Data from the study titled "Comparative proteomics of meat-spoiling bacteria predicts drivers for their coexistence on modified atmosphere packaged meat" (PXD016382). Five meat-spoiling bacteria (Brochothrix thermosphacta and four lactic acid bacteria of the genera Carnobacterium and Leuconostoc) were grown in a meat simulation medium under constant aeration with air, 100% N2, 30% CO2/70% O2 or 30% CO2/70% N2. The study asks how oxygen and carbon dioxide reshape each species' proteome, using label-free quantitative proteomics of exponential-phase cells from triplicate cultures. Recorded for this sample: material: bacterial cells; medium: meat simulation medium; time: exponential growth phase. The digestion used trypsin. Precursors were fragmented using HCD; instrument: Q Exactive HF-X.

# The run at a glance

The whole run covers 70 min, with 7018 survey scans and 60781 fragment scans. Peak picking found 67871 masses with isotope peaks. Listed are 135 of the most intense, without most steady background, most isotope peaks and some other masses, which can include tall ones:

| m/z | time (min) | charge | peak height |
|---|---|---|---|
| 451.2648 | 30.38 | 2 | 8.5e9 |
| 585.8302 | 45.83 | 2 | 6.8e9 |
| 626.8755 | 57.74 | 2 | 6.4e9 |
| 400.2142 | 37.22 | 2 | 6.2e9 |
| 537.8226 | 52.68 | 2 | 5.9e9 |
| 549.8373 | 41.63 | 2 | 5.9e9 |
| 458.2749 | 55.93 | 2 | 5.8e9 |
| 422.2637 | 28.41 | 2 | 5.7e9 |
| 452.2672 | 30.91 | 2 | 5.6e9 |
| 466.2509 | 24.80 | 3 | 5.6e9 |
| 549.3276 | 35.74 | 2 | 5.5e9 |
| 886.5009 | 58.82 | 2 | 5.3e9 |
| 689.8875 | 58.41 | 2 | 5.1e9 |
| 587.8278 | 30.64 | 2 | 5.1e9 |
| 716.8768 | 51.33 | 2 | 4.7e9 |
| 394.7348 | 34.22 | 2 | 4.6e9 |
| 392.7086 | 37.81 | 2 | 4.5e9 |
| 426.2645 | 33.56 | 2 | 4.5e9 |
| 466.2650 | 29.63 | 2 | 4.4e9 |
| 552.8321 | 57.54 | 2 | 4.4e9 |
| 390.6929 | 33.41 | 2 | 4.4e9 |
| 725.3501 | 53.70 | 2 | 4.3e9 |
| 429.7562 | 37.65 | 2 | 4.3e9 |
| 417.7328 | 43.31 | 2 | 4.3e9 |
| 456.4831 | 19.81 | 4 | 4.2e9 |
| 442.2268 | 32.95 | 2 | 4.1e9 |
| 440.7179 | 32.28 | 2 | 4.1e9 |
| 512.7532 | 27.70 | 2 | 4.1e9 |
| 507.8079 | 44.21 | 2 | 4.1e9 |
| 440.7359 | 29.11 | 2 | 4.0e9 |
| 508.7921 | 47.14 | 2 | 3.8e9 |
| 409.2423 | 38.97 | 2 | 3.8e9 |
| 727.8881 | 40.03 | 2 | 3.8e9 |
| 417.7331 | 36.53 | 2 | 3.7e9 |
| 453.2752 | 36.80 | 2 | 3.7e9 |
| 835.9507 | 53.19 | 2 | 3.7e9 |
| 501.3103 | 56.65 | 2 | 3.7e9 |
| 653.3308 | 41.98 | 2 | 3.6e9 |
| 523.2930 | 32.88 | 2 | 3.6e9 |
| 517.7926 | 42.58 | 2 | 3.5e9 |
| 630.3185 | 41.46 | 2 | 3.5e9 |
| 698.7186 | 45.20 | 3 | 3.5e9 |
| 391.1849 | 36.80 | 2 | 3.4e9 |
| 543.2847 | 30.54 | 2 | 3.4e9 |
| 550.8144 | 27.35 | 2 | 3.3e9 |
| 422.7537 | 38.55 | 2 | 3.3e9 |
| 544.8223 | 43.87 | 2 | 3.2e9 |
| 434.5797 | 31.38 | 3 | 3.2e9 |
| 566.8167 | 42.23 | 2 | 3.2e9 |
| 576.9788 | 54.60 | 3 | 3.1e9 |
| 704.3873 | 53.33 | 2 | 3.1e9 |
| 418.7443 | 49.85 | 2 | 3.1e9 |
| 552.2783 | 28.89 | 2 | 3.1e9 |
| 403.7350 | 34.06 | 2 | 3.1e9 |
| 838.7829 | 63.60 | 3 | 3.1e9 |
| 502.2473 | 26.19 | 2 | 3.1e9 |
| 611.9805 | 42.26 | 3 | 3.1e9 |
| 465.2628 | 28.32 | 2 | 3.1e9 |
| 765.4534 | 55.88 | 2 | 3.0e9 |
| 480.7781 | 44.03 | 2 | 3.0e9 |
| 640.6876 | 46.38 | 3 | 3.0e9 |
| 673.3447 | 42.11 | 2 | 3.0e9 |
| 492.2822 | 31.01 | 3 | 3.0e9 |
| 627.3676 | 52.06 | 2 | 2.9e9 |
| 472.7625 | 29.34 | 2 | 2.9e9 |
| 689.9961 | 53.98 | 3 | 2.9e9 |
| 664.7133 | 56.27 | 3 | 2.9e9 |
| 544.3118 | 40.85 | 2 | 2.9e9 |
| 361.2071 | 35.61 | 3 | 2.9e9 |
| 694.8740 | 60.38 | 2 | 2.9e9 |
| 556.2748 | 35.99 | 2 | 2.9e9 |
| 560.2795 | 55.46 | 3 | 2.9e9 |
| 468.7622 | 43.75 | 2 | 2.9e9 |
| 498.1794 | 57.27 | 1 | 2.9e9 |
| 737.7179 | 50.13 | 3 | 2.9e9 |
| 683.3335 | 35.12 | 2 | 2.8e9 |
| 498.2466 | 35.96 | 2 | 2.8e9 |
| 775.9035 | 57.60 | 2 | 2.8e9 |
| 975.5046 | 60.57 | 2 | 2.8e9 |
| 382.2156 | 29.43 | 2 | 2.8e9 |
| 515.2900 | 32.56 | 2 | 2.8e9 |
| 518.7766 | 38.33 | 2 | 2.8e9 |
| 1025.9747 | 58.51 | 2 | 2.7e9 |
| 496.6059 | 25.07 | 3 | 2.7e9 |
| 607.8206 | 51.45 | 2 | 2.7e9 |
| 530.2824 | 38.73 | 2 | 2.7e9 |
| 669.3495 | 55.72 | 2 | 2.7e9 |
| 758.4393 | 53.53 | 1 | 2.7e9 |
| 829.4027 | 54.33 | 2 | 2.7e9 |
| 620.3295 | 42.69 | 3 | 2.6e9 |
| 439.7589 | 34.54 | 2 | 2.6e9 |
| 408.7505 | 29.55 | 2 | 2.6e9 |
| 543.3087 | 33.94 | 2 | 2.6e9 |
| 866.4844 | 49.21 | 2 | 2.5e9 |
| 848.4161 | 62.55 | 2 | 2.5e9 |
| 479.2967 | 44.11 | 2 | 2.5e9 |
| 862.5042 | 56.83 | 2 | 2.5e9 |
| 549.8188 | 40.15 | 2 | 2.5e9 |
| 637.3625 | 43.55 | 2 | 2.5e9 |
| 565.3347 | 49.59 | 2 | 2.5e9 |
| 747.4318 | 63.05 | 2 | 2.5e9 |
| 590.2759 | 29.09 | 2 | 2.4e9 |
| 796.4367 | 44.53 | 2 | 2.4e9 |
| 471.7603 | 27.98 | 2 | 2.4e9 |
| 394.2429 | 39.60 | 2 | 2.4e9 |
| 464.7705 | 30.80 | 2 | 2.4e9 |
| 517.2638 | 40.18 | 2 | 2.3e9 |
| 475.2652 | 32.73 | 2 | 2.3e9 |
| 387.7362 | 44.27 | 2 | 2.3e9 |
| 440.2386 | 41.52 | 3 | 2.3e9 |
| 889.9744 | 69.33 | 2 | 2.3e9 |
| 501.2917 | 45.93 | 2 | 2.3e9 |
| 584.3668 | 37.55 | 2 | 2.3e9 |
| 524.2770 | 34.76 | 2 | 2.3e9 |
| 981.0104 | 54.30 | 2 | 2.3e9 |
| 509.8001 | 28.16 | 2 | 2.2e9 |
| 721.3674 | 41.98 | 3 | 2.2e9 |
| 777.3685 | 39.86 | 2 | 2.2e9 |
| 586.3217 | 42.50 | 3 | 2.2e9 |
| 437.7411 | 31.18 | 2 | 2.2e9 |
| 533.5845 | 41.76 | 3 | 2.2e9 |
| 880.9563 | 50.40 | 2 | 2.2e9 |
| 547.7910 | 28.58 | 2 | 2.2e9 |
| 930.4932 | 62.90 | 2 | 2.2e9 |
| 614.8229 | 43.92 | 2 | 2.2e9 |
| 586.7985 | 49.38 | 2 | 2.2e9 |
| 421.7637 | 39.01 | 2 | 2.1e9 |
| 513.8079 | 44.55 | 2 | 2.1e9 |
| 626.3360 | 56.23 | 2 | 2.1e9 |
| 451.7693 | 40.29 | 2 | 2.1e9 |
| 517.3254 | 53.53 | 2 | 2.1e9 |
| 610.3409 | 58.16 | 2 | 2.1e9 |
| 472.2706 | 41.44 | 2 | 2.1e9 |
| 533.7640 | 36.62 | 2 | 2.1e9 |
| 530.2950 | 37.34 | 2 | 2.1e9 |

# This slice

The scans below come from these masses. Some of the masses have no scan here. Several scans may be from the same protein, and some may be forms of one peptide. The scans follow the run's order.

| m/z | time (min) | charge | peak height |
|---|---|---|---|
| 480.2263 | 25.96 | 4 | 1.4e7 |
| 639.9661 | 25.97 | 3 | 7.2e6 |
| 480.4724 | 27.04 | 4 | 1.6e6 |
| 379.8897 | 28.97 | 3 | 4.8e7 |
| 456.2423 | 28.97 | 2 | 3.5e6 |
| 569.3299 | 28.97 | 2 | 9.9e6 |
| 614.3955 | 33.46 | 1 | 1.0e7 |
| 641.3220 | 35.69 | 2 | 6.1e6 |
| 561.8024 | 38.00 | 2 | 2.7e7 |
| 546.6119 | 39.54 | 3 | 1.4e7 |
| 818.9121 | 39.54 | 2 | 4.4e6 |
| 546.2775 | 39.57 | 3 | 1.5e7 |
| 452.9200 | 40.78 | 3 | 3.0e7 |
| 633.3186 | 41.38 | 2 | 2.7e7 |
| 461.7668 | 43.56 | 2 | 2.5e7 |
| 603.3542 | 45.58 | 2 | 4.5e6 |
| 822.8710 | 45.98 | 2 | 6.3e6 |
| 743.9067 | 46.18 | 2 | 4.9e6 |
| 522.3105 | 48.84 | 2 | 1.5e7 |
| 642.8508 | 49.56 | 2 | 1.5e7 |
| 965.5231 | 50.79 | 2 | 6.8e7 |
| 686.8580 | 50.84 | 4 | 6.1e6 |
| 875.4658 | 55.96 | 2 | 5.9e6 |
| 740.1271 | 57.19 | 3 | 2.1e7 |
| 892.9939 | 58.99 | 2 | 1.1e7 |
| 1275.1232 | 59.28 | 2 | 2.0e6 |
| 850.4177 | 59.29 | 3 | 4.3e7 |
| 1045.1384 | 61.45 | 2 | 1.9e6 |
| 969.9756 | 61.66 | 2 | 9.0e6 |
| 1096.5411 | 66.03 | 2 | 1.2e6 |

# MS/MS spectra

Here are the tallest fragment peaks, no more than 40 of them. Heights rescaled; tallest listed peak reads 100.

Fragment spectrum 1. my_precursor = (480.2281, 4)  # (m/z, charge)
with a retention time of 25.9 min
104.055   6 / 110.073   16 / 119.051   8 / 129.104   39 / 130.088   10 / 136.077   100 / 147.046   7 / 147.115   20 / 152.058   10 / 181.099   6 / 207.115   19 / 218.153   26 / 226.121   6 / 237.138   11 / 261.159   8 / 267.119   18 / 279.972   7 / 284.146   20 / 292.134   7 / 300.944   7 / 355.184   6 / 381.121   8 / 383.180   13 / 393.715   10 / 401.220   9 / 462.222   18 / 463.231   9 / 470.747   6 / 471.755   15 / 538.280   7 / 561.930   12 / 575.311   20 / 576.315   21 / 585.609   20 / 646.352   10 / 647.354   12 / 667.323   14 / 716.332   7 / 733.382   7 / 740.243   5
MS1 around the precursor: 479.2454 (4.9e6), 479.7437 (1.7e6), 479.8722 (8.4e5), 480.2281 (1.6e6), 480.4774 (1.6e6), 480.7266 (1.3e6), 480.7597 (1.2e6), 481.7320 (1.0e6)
Explained peaks: y1 (147.115); y2 (261.159); y15+++ (561.930); y16+++ (585.609); b3 (292.134); y1-H2O (129.104); y1-NH3 (130.088); a2 (207.115); immonium H (110.073); immonium Y (136.077)
Shortlist: {"YAGDHDDEANNDKVLNK": 0.90}

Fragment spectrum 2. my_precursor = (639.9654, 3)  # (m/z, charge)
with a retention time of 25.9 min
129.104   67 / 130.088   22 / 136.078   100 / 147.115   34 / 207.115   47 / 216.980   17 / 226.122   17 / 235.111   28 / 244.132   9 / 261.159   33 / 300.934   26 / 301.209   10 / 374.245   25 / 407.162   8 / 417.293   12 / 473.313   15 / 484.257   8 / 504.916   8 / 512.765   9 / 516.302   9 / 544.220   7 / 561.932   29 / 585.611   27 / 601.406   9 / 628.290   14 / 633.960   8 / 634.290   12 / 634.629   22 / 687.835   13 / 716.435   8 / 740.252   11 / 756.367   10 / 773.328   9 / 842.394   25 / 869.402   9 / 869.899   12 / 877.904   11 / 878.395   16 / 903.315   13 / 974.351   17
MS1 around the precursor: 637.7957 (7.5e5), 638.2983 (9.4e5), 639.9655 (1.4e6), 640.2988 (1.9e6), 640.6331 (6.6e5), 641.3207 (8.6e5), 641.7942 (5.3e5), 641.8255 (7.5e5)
Same neutral mass as scan 1, at another charge and at about the same time. Recurring here: that scan's y1, y2, y15+++ and y16+++.
Explained peaks: y1 (147.115); y2 (261.159); y3 (374.245); y4 (473.313); y5 (601.406); y5++ (301.209); y6 (716.435); y12++ (687.835); y13++ (756.367); y15++ (842.394); y15+++ (561.932); y16++ (877.904); y16+++ (585.611); b2 (235.111); b4 (407.162); b5 (544.220); b8 (903.315); b9 (974.351); y1-H2O (129.104); y1-NH3 (130.088); y2-NH3 (244.132); y16-NH3++ (869.402); a2 (207.115); precursor-H2O+++ (633.960); precursor-NH3+++ (634.290); immonium Y (136.078); precursor-NH3+++ M+1 (634.629); y16-NH3++ M+1 (869.899)
Shortlist: {"YAGDHDDEANNDKVLNK": 0.99}

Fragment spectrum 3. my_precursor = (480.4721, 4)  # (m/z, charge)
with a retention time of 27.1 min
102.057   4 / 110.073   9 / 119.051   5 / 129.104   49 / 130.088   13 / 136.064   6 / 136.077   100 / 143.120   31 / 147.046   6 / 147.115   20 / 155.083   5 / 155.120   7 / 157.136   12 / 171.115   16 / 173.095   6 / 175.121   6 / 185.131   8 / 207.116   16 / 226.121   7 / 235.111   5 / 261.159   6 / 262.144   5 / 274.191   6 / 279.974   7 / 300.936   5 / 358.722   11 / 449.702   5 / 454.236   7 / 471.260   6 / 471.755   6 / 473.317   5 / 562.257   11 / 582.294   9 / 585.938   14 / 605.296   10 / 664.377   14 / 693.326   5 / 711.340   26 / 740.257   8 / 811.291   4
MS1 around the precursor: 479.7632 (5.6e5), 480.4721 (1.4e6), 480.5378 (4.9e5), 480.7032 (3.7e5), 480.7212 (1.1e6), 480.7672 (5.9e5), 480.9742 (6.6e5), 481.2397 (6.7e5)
Explained peaks: y1 (147.115); y2 (261.159); y4 (473.317); y6++ (358.722); y15+++ (562.257); y16+++ (585.938); b2 (235.111); y1-H2O (129.104); y1-NH3 (130.088); a2 (207.116); immonium E (102.057); immonium H (110.073); immonium Y (136.077)
Shortlist: {"YAGDHDDEANN[Deamidated]DKVLNK": 0.45, "YAGDHDDEAN[Deamidated]NDKVLNK": 0.35}
Same sequence; the site is what is uncertain.

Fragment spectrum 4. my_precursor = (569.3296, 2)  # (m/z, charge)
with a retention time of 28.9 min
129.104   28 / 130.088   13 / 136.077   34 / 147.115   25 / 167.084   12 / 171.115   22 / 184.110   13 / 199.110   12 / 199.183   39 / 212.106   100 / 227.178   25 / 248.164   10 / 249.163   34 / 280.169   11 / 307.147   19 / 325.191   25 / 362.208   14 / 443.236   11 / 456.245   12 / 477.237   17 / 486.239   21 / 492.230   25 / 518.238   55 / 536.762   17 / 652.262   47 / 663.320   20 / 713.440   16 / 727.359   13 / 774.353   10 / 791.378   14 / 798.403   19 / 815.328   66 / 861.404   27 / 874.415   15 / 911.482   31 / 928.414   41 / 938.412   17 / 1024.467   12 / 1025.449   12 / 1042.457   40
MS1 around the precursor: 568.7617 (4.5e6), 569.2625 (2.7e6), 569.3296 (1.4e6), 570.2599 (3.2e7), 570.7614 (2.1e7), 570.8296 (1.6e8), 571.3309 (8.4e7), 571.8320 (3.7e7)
Explained peaks: y1 (147.115); y6 (727.359); y7 (798.403); y8 (911.482); y8++ (456.245); b2 (227.178); y1-H2O (129.104); y1-NH3 (130.088); a2 (199.183)
Shortlist: {"LILASNNQHK": 0.90}
Probable second peptide in the scan: TPM[Oxidation]QWDNTK, charge 2, m/z 568.76; its peaks: b2 (199.110); y2 (248.164); y3 (362.208); y4 (477.237); y5 (663.320); y6 (791.378); y7 (938.412)

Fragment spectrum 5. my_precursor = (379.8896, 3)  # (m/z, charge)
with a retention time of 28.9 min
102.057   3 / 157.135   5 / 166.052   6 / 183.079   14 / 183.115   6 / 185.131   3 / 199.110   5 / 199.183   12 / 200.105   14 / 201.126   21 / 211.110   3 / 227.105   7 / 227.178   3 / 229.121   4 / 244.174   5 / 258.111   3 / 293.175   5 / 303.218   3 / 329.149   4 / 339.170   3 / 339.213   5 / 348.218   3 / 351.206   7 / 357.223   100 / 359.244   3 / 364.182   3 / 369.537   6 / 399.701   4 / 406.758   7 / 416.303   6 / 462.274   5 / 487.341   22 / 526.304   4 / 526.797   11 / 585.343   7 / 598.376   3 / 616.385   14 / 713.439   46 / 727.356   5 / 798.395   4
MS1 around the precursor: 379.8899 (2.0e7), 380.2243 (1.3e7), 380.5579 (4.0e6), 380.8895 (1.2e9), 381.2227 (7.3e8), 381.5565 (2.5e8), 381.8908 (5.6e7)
Same neutral mass as scan 4, in a different charge state and at about the same time. The peaks in common include that scan's b2, y6 and y7.
Explained peaks: y6 (727.356); y6++ (364.182); y7 (798.395); y7++ (399.701); b2 (227.178); a2 (199.183)
Shortlist: {"LILASNNQHK": 0.90}
Probable second peptide in the scan: AQEVPEAIRK, charge 3, m/z 380.89; its peaks: b2 (200.105); y2 (303.218); b3 (329.149); y3 (416.303); y4 (487.341); y5 (616.385); y6 (713.439)

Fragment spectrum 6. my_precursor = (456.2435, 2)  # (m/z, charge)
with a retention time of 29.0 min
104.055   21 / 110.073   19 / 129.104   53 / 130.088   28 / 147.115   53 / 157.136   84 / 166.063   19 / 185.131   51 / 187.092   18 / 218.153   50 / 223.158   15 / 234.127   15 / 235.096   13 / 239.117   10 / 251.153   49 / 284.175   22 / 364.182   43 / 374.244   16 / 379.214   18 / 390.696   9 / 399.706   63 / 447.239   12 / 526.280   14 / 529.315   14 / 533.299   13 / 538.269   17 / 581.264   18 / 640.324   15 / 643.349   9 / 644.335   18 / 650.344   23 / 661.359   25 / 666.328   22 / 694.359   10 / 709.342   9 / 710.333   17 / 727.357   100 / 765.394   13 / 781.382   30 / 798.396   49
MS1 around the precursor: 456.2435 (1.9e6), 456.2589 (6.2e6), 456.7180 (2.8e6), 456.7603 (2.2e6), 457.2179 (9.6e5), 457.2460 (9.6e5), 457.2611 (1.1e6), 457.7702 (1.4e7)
Compared with scan 4, this peptide measures about 226.17 Da lighter. The two peak together, so the shorter may have broken off the longer in the ion source. The peaks in common include that scan's y1, y6 and y7.
Explained peaks: y1 (147.115); y2 (284.175); y4 (526.280); y5 (640.324); y6 (727.357); y6++ (364.182); y7 (798.396); b2 (185.131); y1-H2O (129.104); y1-NH3 (130.088); y6-H2O (709.342); y6-NH3 (710.333); y7-H2O++ (390.696); a2 (157.136); precursor-H2O++ (447.239); immonium H (110.073)
Shortlist: {"LASNNQHK": 0.99}

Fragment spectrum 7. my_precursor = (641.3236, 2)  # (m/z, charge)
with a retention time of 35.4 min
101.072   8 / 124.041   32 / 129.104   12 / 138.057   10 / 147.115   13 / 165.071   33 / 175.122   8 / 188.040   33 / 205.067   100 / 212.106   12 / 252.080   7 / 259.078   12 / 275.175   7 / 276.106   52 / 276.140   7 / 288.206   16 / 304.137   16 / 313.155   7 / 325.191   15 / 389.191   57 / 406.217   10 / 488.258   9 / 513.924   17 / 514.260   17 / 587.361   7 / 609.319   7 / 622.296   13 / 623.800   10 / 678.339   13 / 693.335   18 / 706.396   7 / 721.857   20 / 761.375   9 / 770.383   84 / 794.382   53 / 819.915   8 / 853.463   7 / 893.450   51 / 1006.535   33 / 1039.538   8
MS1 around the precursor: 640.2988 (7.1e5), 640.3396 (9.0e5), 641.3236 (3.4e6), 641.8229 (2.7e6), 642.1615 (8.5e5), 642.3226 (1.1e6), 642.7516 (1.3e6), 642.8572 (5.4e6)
Explained peaks: y1 (147.115); y2 (275.175); y3 (406.217); y5 (622.296); y6 (693.335); y7 (794.382); y8 (893.450); y9 (1006.535); b2 (276.106); b3 (389.191); b4 (488.258); y1-H2O (129.104); b2-CH4SO (212.106); b2-NH3 (259.078); b3-CH4SO (325.191); precursor-CH4SO++ (609.319); immonium Q (101.072)
Shortlist: {"M[Oxidation]QLVTASEMQK": 0.99}

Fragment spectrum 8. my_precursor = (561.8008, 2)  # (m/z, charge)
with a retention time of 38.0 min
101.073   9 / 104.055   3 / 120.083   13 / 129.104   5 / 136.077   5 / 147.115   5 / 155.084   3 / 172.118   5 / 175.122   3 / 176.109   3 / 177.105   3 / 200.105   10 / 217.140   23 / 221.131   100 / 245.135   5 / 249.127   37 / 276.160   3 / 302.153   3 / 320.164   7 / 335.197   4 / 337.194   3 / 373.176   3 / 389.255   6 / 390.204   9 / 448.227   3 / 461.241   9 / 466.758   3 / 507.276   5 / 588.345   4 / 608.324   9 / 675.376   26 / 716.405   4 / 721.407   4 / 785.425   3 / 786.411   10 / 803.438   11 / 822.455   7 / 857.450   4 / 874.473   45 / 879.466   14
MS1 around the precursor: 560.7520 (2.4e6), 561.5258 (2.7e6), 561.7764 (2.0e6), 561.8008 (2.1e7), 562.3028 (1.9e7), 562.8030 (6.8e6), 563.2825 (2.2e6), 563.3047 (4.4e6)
Explained peaks: y1 (147.115); y2 (276.160); y3 (390.204); y4 (461.241); y6 (675.376); y7 (803.438); y8 (874.473); b2 (249.127); b3 (320.164); b4 (448.227); y1-H2O (129.104); y3-NH3 (373.176); y7-H2O (785.425); y7-NH3 (786.411); y8-NH3 (857.450); b3-H2O (302.153); a2 (221.131); int AQ (200.105); immonium Q (101.073); immonium F (120.083)
Shortlist: {"TFAQLTANEK": 0.99}
Probable second peptide in the scan: ATQTLTGAGFR, charge 2, m/z 561.81; its peaks: y1 (175.122); y5 (507.276); y6 (608.324); y7 (721.407); y8 (822.455)

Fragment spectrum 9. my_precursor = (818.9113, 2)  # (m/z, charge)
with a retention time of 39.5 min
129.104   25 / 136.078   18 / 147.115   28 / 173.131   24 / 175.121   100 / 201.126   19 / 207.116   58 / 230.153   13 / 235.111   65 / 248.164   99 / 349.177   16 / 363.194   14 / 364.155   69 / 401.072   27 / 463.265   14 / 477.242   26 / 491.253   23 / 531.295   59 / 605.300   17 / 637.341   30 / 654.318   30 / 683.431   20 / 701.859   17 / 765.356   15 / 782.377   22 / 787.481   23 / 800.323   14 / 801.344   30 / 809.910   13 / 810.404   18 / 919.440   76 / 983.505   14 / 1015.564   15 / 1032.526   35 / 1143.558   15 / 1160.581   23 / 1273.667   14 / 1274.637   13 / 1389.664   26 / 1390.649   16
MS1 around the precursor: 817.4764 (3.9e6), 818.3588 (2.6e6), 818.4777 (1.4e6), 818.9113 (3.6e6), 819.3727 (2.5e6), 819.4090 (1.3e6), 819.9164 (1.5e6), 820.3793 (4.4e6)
Explained peaks: y1 (147.115); y2 (248.164); y3 (363.194); y5 (491.253); y6 (654.318); y7 (782.377); y8 (919.440); y9 (1032.526); y10 (1160.581); y11 (1273.667); y11++ (637.341); y12++ (701.859); b2 (235.111); b3 (364.155); b4 (477.242); b5 (605.300); b8 (983.505); b11 (1274.637); b12 (1389.664); y1-H2O (129.104); y2-H2O (230.153); y7-NH3 (765.356); y10-NH3 (1143.558); a2 (207.116); precursor-H2O++ (809.910); precursor-NH3++ (810.404); immonium Y (136.078)
Shortlist: {"AYELQIHQYGADTK": 0.99}

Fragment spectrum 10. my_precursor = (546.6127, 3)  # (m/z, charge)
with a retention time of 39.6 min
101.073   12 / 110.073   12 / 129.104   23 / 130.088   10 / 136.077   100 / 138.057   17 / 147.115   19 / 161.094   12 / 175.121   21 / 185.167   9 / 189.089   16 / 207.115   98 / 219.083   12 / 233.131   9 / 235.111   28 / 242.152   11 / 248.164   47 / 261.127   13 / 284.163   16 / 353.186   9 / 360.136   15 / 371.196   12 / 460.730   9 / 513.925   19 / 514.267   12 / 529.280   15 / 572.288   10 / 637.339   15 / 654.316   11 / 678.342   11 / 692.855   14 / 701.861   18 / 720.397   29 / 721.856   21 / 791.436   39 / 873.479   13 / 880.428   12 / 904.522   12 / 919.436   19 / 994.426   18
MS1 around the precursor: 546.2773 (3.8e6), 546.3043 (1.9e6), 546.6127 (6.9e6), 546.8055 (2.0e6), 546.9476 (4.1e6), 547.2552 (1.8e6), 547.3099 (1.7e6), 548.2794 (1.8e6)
Explained peaks: y1 (147.115); y2 (248.164); y6 (654.316); y8 (919.436); y11++ (637.339); y12++ (701.861); b2 (235.111); y1-H2O (129.104); y1-NH3 (130.088); y10-NH3++ (572.288); y12-H2O++ (692.855); a2 (207.115); int LQ (242.152); int ELQ-H2O (353.186); int ELQ (371.196); immonium Q (101.073); immonium H (110.073); immonium Y (136.077)
Shortlist: {"AYELQIHQYGADTK isolated at M+1": 0.90}

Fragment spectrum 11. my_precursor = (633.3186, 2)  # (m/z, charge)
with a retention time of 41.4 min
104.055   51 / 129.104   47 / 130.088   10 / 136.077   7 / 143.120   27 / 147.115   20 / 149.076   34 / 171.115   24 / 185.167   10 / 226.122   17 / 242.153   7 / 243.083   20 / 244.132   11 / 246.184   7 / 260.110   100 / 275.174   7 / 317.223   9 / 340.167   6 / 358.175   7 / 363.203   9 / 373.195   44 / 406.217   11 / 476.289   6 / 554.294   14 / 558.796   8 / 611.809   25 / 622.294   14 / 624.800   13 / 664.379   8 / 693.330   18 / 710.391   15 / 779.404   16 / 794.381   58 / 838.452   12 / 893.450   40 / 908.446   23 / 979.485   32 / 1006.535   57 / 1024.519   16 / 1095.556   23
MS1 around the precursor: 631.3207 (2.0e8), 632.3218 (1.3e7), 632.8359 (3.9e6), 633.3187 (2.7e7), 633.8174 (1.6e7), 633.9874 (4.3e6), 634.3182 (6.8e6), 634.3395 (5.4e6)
Against scan 7, this peptide measures about 16.01 Da lighter. Shared peaks include scan 7's y1, y2, y3, y5, y6, y7, y8 and y9.
Explained peaks: y1 (147.115); y2 (275.174); y3 (406.217); y5 (622.294); y6 (693.330); y7 (794.381); y8 (893.450); y9 (1006.535); b2 (260.110); b3 (373.195); y1-H2O (129.104); y1-NH3 (130.088); y10-H2O++ (558.796); b2-NH3 (243.083); int QL (242.153); immonium M (104.055)
Shortlist: {"MQLVTASEMQK": 0.90}

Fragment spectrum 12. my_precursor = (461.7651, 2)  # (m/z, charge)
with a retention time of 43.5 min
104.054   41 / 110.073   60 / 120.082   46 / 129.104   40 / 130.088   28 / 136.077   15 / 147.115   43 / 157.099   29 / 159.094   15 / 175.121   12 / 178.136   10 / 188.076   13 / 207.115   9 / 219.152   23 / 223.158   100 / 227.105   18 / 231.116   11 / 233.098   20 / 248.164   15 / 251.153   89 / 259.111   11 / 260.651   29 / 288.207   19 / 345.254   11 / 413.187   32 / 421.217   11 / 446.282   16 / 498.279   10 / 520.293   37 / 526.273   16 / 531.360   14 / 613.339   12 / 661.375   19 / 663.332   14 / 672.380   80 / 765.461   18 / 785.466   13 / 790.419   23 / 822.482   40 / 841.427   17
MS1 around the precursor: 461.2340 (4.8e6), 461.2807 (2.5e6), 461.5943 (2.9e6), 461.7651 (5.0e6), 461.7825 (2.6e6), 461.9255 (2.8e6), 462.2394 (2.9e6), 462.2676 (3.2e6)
Explained peaks: y1 (147.115); y3 (446.282); y5 (672.380); y6 (785.466); b2 (251.153); b5 (663.332); y1-H2O (129.104); y1-NH3 (130.088); a2 (223.158); int PE (227.105); int PEW (413.187); int LPEW (526.273); immonium H (110.073); immonium W (159.094)
Shortlist: {"HLPEWLK": 0.99}

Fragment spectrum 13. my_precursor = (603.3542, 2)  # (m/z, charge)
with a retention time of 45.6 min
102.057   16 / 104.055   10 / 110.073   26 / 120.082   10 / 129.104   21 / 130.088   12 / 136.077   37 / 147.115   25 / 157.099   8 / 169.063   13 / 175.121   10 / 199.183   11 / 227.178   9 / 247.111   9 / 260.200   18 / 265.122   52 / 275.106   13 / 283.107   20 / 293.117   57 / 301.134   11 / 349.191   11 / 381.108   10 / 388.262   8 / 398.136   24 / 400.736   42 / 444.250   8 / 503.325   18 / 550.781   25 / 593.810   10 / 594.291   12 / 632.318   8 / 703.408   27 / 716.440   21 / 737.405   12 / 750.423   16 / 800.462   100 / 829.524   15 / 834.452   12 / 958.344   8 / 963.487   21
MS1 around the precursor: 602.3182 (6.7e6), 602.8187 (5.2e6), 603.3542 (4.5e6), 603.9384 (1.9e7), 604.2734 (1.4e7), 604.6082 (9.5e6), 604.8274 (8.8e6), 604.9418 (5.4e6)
Explained peaks: y1 (147.115); y7 (716.440); y8 (829.524); b2 (157.099); y1-NH3 (130.088); a2 (129.104); immonium Y (136.077)
Shortlist: {"VGGYLSGNVIVK": 0.90}

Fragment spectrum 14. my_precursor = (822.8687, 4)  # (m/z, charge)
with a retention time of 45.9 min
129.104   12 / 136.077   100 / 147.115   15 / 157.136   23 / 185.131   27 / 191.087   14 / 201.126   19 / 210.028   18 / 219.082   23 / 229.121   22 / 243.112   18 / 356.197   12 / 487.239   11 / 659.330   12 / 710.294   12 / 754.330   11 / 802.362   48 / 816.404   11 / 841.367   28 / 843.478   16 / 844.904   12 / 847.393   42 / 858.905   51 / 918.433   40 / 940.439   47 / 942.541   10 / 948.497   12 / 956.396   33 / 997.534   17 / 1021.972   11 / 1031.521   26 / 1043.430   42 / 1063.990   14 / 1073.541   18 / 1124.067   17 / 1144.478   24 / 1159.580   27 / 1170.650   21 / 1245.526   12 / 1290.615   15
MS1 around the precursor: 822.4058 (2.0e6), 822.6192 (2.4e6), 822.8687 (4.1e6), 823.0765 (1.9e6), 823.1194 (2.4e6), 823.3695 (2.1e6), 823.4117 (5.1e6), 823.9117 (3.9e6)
Explained peaks: y1 (147.115); y6 (754.330); y7 (841.367); y8 (956.396); y9 (1043.430); y10 (1144.478); y11 (1245.526); b2 (185.131); b14++ (802.362); b15++ (858.905); b16++ (940.439); b17++ (1021.972); y1-H2O (129.104); b18-NH3++ (1063.990); a2 (157.136); int DI-CO (201.126); int DI (229.121); immonium Y (136.077)
Shortlist: {"LALNSDIEHNHDEDIYYTTSDSDDETFK isolated at M+1": 0.90}

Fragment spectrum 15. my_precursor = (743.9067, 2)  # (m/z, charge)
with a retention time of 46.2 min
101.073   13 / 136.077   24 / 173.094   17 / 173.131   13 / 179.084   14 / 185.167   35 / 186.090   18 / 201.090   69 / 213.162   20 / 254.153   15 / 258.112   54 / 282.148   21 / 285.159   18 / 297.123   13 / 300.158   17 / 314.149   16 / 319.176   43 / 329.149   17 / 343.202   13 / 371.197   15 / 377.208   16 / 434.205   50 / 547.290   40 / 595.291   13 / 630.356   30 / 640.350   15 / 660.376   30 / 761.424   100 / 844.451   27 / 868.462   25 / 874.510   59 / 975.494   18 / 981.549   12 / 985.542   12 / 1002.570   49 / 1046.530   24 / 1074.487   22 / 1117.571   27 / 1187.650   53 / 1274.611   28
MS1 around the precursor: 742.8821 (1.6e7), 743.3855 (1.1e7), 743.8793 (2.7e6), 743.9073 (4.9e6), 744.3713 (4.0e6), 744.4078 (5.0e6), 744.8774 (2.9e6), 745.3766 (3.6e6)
Explained peaks: y3 (319.176); y4 (434.205); y5 (547.290); y6 (660.376); y7 (761.424); y8 (874.510); y9 (1002.570); y11 (1187.650); b2 (201.090); b3 (300.158); y9-NH3 (985.542); b3-H2O (282.148); b6-H2O (595.291); a2 (173.094); int GQ (186.090); int VGQ (285.159); int GQQ (314.149); int QIT (343.202); immonium Q (101.073)
Shortlist: {"EAVGQQITLIDSGR": 0.99}

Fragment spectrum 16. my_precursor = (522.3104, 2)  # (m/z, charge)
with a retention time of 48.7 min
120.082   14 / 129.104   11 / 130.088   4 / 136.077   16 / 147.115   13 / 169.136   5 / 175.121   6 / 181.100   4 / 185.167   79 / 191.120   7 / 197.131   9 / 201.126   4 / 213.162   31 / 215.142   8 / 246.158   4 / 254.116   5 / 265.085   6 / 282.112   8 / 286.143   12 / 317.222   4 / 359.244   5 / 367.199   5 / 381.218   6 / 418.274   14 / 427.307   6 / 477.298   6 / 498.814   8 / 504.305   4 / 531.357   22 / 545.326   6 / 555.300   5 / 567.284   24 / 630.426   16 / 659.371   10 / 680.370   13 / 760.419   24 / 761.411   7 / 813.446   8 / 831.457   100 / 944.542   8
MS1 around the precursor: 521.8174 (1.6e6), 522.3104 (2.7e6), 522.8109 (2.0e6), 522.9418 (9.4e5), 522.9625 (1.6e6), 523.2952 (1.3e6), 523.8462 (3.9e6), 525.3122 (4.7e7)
Explained peaks: y1 (175.121); y2 (246.158); y3 (359.244); y4 (545.326); y5 (659.371); y6 (760.419); y7 (831.457); y8 (944.542); b2 (213.162); y7-H2O (813.446); a2 (185.167)
Shortlist: {"VIATNWLAR": 0.99}

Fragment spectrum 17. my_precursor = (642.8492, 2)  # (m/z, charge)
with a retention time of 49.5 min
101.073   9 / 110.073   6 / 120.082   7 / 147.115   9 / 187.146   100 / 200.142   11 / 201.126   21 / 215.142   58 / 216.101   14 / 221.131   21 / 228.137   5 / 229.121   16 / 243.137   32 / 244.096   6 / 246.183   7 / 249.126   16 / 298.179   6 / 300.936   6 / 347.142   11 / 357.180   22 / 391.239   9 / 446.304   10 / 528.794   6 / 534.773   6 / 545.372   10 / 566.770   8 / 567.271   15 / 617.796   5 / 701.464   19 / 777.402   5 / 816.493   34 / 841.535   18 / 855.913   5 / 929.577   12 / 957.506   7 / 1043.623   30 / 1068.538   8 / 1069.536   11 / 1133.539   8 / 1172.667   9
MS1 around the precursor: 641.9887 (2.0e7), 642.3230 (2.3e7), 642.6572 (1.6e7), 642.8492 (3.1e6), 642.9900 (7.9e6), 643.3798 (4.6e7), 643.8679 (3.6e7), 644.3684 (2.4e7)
Explained peaks: y1 (147.115); y3 (391.239); y8 (957.506); y9++ (528.794); b2 (229.121); a2 (201.126); immonium H (110.073); immonium F (120.082)
Shortlist: {"DIVMNHLAPFK": 0.90}
Probable second peptide in the scan: IENLDGVVTVVK, charge 2, m/z 643.38; its peaks: b2 (243.137); y2 (246.183); b3 (357.180); y4 (446.304); y5 (545.372); y7 (701.464); y8 (816.493); y9 (929.577); y10 (1043.623); y11 (1172.667)

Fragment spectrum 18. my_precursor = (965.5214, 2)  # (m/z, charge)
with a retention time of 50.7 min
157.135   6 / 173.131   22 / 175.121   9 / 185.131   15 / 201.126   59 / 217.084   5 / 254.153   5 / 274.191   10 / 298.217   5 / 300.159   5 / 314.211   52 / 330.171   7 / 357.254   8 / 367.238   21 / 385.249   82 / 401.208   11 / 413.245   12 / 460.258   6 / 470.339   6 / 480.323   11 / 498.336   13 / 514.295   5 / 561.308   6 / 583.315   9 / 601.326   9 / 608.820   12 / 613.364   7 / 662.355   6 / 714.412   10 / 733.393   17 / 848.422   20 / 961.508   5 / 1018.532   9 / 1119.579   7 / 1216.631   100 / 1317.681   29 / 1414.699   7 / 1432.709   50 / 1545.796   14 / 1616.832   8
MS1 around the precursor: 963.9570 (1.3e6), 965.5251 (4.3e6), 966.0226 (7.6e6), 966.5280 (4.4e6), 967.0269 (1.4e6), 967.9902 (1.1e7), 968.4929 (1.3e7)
Explained peaks: y1 (175.121); y2 (274.191); y4 (460.258); y5 (561.308); y6 (662.355); y7 (733.393); y8 (848.422); y9 (961.508); y10 (1018.532); y11 (1119.579); y12 (1216.631); y12++ (608.820); y13 (1317.681); y14 (1432.709); y15 (1545.796); y16 (1616.832); b2 (201.126); b3 (314.211); b4 (385.249); b5 (498.336); b6 (613.364); b7 (714.412); y14-H2O (1414.699); b4-H2O (367.238); b5-H2O (480.323); a2 (173.131); a4 (357.254); a5 (470.339); int IA-CO (157.135); int IA (185.131); int DT (217.084); int IAI (298.217); int AID (300.159); int IDT (330.171); int AIDT (401.208); int IAID (413.245)
Shortlist: {"TVIAIDTPTGIDATTGEVR": 0.99}

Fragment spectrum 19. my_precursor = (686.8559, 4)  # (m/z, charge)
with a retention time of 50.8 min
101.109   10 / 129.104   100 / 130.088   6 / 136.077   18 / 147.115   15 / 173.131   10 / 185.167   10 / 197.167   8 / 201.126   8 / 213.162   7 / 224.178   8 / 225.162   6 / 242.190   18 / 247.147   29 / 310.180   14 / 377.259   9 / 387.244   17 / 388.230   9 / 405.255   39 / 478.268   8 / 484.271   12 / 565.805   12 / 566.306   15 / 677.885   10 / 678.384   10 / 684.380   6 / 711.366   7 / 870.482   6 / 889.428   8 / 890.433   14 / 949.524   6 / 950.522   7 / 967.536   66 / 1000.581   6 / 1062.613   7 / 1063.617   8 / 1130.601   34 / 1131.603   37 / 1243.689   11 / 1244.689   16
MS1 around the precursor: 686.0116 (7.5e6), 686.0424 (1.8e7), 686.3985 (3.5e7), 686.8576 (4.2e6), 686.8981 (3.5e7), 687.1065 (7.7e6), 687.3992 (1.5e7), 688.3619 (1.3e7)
Explained peaks: y4 (484.271); b2 (213.162); b7 (711.366); a2 (185.167); immonium Y (136.077)
Shortlist: {"VLSQGEPDFVQLVEANKYQDHATR": 0.60}

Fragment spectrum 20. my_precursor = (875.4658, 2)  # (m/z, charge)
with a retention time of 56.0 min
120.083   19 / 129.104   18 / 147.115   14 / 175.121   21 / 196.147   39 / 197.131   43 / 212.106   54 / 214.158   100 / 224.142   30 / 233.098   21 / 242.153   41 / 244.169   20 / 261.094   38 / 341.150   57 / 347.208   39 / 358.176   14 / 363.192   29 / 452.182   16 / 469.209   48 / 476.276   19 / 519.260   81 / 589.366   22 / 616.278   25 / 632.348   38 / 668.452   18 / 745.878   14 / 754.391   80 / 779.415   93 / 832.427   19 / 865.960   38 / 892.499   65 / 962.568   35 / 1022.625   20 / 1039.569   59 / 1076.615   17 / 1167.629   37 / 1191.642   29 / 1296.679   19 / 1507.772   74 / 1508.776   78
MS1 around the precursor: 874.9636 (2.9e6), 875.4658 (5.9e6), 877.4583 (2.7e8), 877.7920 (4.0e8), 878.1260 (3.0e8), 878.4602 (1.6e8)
Explained peaks: y1 (175.121); y3 (347.208); y5 (519.260); y6 (632.348); y7 (779.415); y8 (892.499); y9 (1039.569); y10 (1167.629); y11 (1296.679); y13 (1507.772); y13++ (754.391); b2 (242.153); y13-NH3++ (745.878); b2-H2O (224.142); a2 (214.158); precursor-H2O++ (865.960); int PN (212.106); int PNE (341.150); int PNEQ (469.209); int PNEQF (616.278); immonium F (120.083); y13 M+1 (1508.776)
Shortlist: {"QLPNEQFIFIGDTAR isolated at M+1": 0.99}

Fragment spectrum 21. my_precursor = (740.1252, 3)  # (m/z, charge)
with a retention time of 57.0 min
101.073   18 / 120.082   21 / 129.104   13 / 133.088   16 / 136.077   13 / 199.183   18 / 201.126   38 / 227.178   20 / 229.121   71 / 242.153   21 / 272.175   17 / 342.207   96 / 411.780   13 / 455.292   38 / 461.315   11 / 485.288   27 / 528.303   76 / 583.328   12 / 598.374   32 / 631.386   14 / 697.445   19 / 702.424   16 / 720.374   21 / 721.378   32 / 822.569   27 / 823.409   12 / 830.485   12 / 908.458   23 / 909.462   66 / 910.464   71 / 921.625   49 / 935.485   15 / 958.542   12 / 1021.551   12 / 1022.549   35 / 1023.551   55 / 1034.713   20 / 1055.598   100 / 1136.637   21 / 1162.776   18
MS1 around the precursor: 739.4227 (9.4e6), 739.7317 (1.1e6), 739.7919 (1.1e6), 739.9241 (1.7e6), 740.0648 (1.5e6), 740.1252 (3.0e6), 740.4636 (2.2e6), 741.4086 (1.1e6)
Explained peaks: y6 (631.386); y7 (702.424); y8 (830.485); y10 (958.542); y11 (1055.598); y11++ (528.303); b8++ (411.780); b9 (921.625); b9++ (461.315); b10 (1034.713); b11 (1162.776); y1-H2O (129.104); y12-H2O++ (583.328); immonium Q (101.073)
Shortlist: {"KLTIPVIGVIQPGAQAAQLATK isolated at M+1": 0.90}

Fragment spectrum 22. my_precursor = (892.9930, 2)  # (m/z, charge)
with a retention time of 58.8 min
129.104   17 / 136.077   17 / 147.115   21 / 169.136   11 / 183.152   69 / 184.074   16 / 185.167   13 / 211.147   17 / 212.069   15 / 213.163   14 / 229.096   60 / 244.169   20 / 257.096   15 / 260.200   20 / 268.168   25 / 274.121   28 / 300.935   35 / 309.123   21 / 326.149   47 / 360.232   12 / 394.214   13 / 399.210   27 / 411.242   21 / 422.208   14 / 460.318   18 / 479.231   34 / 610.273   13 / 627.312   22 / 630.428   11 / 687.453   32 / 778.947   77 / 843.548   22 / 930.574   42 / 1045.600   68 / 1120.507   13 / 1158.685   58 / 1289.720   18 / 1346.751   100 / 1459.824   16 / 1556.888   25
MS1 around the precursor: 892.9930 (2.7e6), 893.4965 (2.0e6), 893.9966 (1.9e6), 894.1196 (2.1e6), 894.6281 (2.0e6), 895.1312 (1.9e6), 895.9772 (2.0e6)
Explained peaks: y1 (147.115); y2 (260.200); y4 (460.318); y6 (630.428); y7 (687.453); y9 (843.548); y10 (930.574); y11 (1045.600); y12 (1158.685); y13 (1289.720); y14 (1346.751); y15 (1459.824); y16 (1556.888); y16++ (778.947); b2 (229.096); b3 (326.149); y1-H2O (129.104); b2-NH3 (212.069); b3-NH3 (309.123); b4-NH3 (422.208); b5-NH3 (479.231); b6-NH3 (610.273); int PI-CO (183.152); int VI-CO (185.167); int PI (211.147); int VI (213.163); int PIG (268.168); int PIGM (399.210)
Shortlist: {"NNPIGMIDSGVGGLTVIK": 0.99}

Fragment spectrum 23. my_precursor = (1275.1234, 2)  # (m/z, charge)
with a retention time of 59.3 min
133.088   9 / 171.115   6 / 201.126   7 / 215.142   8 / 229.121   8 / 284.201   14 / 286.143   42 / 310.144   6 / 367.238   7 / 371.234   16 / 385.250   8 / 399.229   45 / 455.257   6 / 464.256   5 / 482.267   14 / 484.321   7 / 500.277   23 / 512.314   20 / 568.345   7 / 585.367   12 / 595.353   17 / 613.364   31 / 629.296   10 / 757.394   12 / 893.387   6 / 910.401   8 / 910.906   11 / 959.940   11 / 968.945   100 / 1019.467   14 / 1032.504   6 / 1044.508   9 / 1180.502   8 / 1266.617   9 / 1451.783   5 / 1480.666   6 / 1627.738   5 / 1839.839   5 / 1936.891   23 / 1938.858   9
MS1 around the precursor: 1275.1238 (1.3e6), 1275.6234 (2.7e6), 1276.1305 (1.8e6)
Explained peaks: y6 (629.296); y7 (757.394); y10 (1044.508); y14 (1480.666); y15 (1627.738); y17 (1839.839); y18 (1936.891); y18++ (968.945); y19++ (1019.467); b2 (229.121); b3 (286.143); b4 (399.229); b5 (512.314); b6 (613.364); y18-H2O++ (959.940); b6-H2O (595.353); a2 (201.126); a4 (371.234); a5 (484.321); a6 (585.367); precursor-NH3++ (1266.617); int IG (171.115); int LT (215.142); int IGL (284.201); int PPD (310.144); int GLLT (385.250)
Shortlist: {"DIGLLTPPDFSFSDTADKHSATDV": 0.90}

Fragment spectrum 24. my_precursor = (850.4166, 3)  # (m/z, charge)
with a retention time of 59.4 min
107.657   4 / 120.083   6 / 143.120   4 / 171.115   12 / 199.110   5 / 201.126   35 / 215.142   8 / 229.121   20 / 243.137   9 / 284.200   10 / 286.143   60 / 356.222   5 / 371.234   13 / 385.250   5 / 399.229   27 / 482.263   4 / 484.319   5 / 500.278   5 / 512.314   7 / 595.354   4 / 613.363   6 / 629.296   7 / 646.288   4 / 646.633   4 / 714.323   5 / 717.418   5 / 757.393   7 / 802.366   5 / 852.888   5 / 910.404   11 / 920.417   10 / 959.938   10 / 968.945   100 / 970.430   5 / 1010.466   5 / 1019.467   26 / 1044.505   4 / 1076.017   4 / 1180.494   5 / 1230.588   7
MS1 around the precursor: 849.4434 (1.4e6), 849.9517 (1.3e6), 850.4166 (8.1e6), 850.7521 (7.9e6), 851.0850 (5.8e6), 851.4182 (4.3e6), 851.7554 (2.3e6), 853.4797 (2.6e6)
The same neutral mass as scan 23, at another charge and at about the same time. The peaks in common include scan 23's b4, b5, b6, y6, y7, y10, y18++ and y19++.
Explained peaks: y6 (629.296); y7 (757.393); y10 (1044.505); y17++ (920.417); y18++ (968.945); y19++ (1019.467); y20++ (1076.017); b2 (229.121); b3 (286.143); b4 (399.229); b5 (512.314); b6 (613.363); y18-H2O++ (959.938); y19-H2O++ (1010.466); b6-H2O (595.354); a2 (201.126); a4 (371.234); a5 (484.319); int IG-CO (143.120); int IG (171.115); int TP (199.110); int LT (215.142); int IGL (284.200); int GLLT (385.250); immonium F (120.083)
Shortlist: {"DIGLLTPPDFSFSDTADKHSATDV": 0.90}

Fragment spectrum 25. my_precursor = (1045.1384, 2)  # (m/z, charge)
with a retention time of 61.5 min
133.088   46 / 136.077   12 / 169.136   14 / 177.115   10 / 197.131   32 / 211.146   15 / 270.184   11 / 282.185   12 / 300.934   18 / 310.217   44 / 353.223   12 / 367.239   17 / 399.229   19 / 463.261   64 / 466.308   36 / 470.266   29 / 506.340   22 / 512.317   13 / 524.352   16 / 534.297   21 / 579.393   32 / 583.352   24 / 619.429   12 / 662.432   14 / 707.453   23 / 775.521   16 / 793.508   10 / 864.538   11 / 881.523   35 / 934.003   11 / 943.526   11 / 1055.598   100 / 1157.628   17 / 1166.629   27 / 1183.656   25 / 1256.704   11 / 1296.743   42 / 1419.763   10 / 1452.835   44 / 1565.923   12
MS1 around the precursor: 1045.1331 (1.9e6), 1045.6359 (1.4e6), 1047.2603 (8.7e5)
Explained peaks: y11 (1055.598); y12 (1183.656); y13 (1296.743); y15 (1452.835); y16 (1565.923); y18++ (881.523); b5 (524.352); y12-NH3 (1166.629); b2-H2O (197.131); b3-H2O (310.217); b5-H2O (506.340); b6-H2O (619.429); b8-H2O (775.521); int IP (211.146); int VIG (270.184); int PVIG (367.239); int PVIGV (466.308); int PVIGVI (579.393)
Shortlist: {"LTIPVIGVIQPGAQAAQLATK": 0.90}

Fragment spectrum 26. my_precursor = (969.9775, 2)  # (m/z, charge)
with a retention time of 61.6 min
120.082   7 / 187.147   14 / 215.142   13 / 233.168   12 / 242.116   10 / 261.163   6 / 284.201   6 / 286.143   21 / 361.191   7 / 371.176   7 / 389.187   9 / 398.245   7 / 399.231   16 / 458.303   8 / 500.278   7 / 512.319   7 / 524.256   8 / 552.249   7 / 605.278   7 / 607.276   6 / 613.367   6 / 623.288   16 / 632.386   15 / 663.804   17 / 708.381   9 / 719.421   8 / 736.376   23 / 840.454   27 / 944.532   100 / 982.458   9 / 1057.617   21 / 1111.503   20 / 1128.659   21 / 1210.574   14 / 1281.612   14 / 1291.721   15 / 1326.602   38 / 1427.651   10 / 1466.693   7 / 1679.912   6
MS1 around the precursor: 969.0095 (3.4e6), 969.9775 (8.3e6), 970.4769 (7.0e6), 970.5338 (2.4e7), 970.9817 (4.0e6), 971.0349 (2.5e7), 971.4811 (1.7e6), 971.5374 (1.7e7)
Relative to scan 24, this peptide measures about 610.29 Da lighter. The peaks in common include scan 24's b3, b4, b5 and b6. Moved by the same mass, divided by the ion's charge: scan 24's y18++ to 663.804 (y12++ here).
Explained peaks: y12 (1326.602); y12++ (663.804); y13 (1427.651); b3 (286.143); b4 (399.231); b5 (512.319); b6 (613.367); immonium F (120.082)
Shortlist: {"DIGLLTPPDFSFSDTADK": 0.60}
Probable second peptide in the scan: TLEEGQAVEFEVETSDR, charge 2, m/z 969.95; its peaks: b2 (215.142); y5 (607.276); y8 (982.458); y9 (1111.503); y10 (1210.574); y11 (1281.612); y13 (1466.693)

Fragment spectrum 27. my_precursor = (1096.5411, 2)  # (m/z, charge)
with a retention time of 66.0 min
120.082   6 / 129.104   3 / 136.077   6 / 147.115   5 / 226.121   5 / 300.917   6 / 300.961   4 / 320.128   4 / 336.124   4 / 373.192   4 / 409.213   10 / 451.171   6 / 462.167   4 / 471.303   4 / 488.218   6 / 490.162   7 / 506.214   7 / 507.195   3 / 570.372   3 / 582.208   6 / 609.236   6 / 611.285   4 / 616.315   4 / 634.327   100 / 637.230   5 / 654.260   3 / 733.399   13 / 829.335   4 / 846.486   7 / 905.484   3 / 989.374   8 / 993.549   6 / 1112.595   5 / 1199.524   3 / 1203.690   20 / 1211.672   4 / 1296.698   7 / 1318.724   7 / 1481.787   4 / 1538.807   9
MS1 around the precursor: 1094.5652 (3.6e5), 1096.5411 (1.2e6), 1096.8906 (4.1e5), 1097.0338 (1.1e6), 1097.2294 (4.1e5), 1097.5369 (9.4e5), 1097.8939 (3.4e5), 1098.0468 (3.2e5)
Explained peaks: y1 (147.115); y3 (409.213); y5 (634.327); y6 (733.399); y7 (846.486); y8 (993.549); y10 (1203.690); y11 (1318.724); y12 (1481.787); y13 (1538.807); b3 (336.124); b5 (507.195); b6 (654.260); b9 (989.374); b11 (1199.524); y1-H2O (129.104); y5-H2O (616.315); b5-NH3 (490.162); b6-NH3 (637.230); int PQ (226.121); int PQF (373.192); int PLFL (471.303); int PQFD (488.218); int PLFLV (570.372); immonium F (120.082); immonium Y (136.077)
Shortlist: {"YGDNGFGYDPLFLVPQFDK": 0.90}

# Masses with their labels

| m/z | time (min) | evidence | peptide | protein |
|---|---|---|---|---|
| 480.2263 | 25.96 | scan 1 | YAGDHDDEANNDKVLNK | murI |
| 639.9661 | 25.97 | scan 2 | YAGDHDDEANNDKVLNK | murI |
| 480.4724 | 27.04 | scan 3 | YAGDHDDEANN[Deamidated]DKVLNK (only a guess) | murI, if the peptide is right |
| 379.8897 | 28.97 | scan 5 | LILASNNQHK | murI |
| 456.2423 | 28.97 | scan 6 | LASNNQHK | murI |
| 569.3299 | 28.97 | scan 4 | LILASNNQHK | murI |
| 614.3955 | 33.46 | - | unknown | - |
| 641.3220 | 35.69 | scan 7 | M[Oxidation]QLVTASEMQK | nnrE |
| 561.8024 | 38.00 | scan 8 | TFAQLTANEK | murI |
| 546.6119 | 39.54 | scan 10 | AYELQIHQYGADTK isolated at M+1 | murI |
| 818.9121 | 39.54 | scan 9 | AYELQIHQYGADTK | murI |
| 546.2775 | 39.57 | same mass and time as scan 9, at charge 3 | AYELQIHQYGADTK | murI |
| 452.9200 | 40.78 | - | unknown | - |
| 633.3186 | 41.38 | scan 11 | MQLVTASEMQK | nnrE |
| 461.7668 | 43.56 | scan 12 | HLPEWLK | murI |
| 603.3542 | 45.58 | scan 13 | VGGYLSGNVIVK | nnrE |
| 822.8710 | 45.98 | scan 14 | LALNSDIEHNHDEDIYYTTSDSDDETFK isolated at M+1 | murI |
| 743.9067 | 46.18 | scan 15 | EAVGQQITLIDSGR | murI |
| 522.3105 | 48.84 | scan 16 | VIATNWLAR | murI |
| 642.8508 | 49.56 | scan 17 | DIVMNHLAPFK | murI |
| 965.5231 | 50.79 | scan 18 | TVIAIDTPTGIDATTGEVR | nnrE |
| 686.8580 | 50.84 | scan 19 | VLSQGEPDFVQLVEANKYQDHATR (uncertain) | murI, if the peptide is right |
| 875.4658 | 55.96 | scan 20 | QLPNEQFIFIGDTAR isolated at M+1 | murI |
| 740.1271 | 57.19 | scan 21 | KLTIPVIGVIQPGAQAAQLATK isolated at M+1 | murI |
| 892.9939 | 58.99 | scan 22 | NNPIGMIDSGVGGLTVIK | murI |
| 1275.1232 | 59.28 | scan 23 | DIGLLTPPDFSFSDTADKHSATDV | nnrE |
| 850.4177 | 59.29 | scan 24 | DIGLLTPPDFSFSDTADKHSATDV | nnrE |
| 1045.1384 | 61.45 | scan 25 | LTIPVIGVIQPGAQAAQLATK | murI |
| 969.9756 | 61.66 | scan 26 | DIGLLTPPDFSFSDTADK (uncertain) | nnrE, if the peptide is right |
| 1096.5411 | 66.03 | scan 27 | YGDNGFGYDPLFLVPQFDK | murI |

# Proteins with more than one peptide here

- Scans 1, 2, 4, 5, 6, 8, 9, 10, 12, 14, 15, 16, 17, 20, 21, 22, 25 and 27: 15 peptides of Multifunctional fusion protein (murI, A0A9Q3SZK4). These scans cover residues 4-21, 26-40, 89-110, 127-140, 165-175, 198-211, 224-260, 288-297, 377-393, 433-461 and 477-483 of its 486 residues. Scans 3 and 19 may belong here too.
- Scans 7, 11, 13, 18, 23 and 24: 4 peptides of NAD(P)H-hydrate epimerase (nnrE, A0AB35FW45). These scans cover residues 1-11, 147-165 and 188-223 of its 223 residues. Scan 26 may belong here too.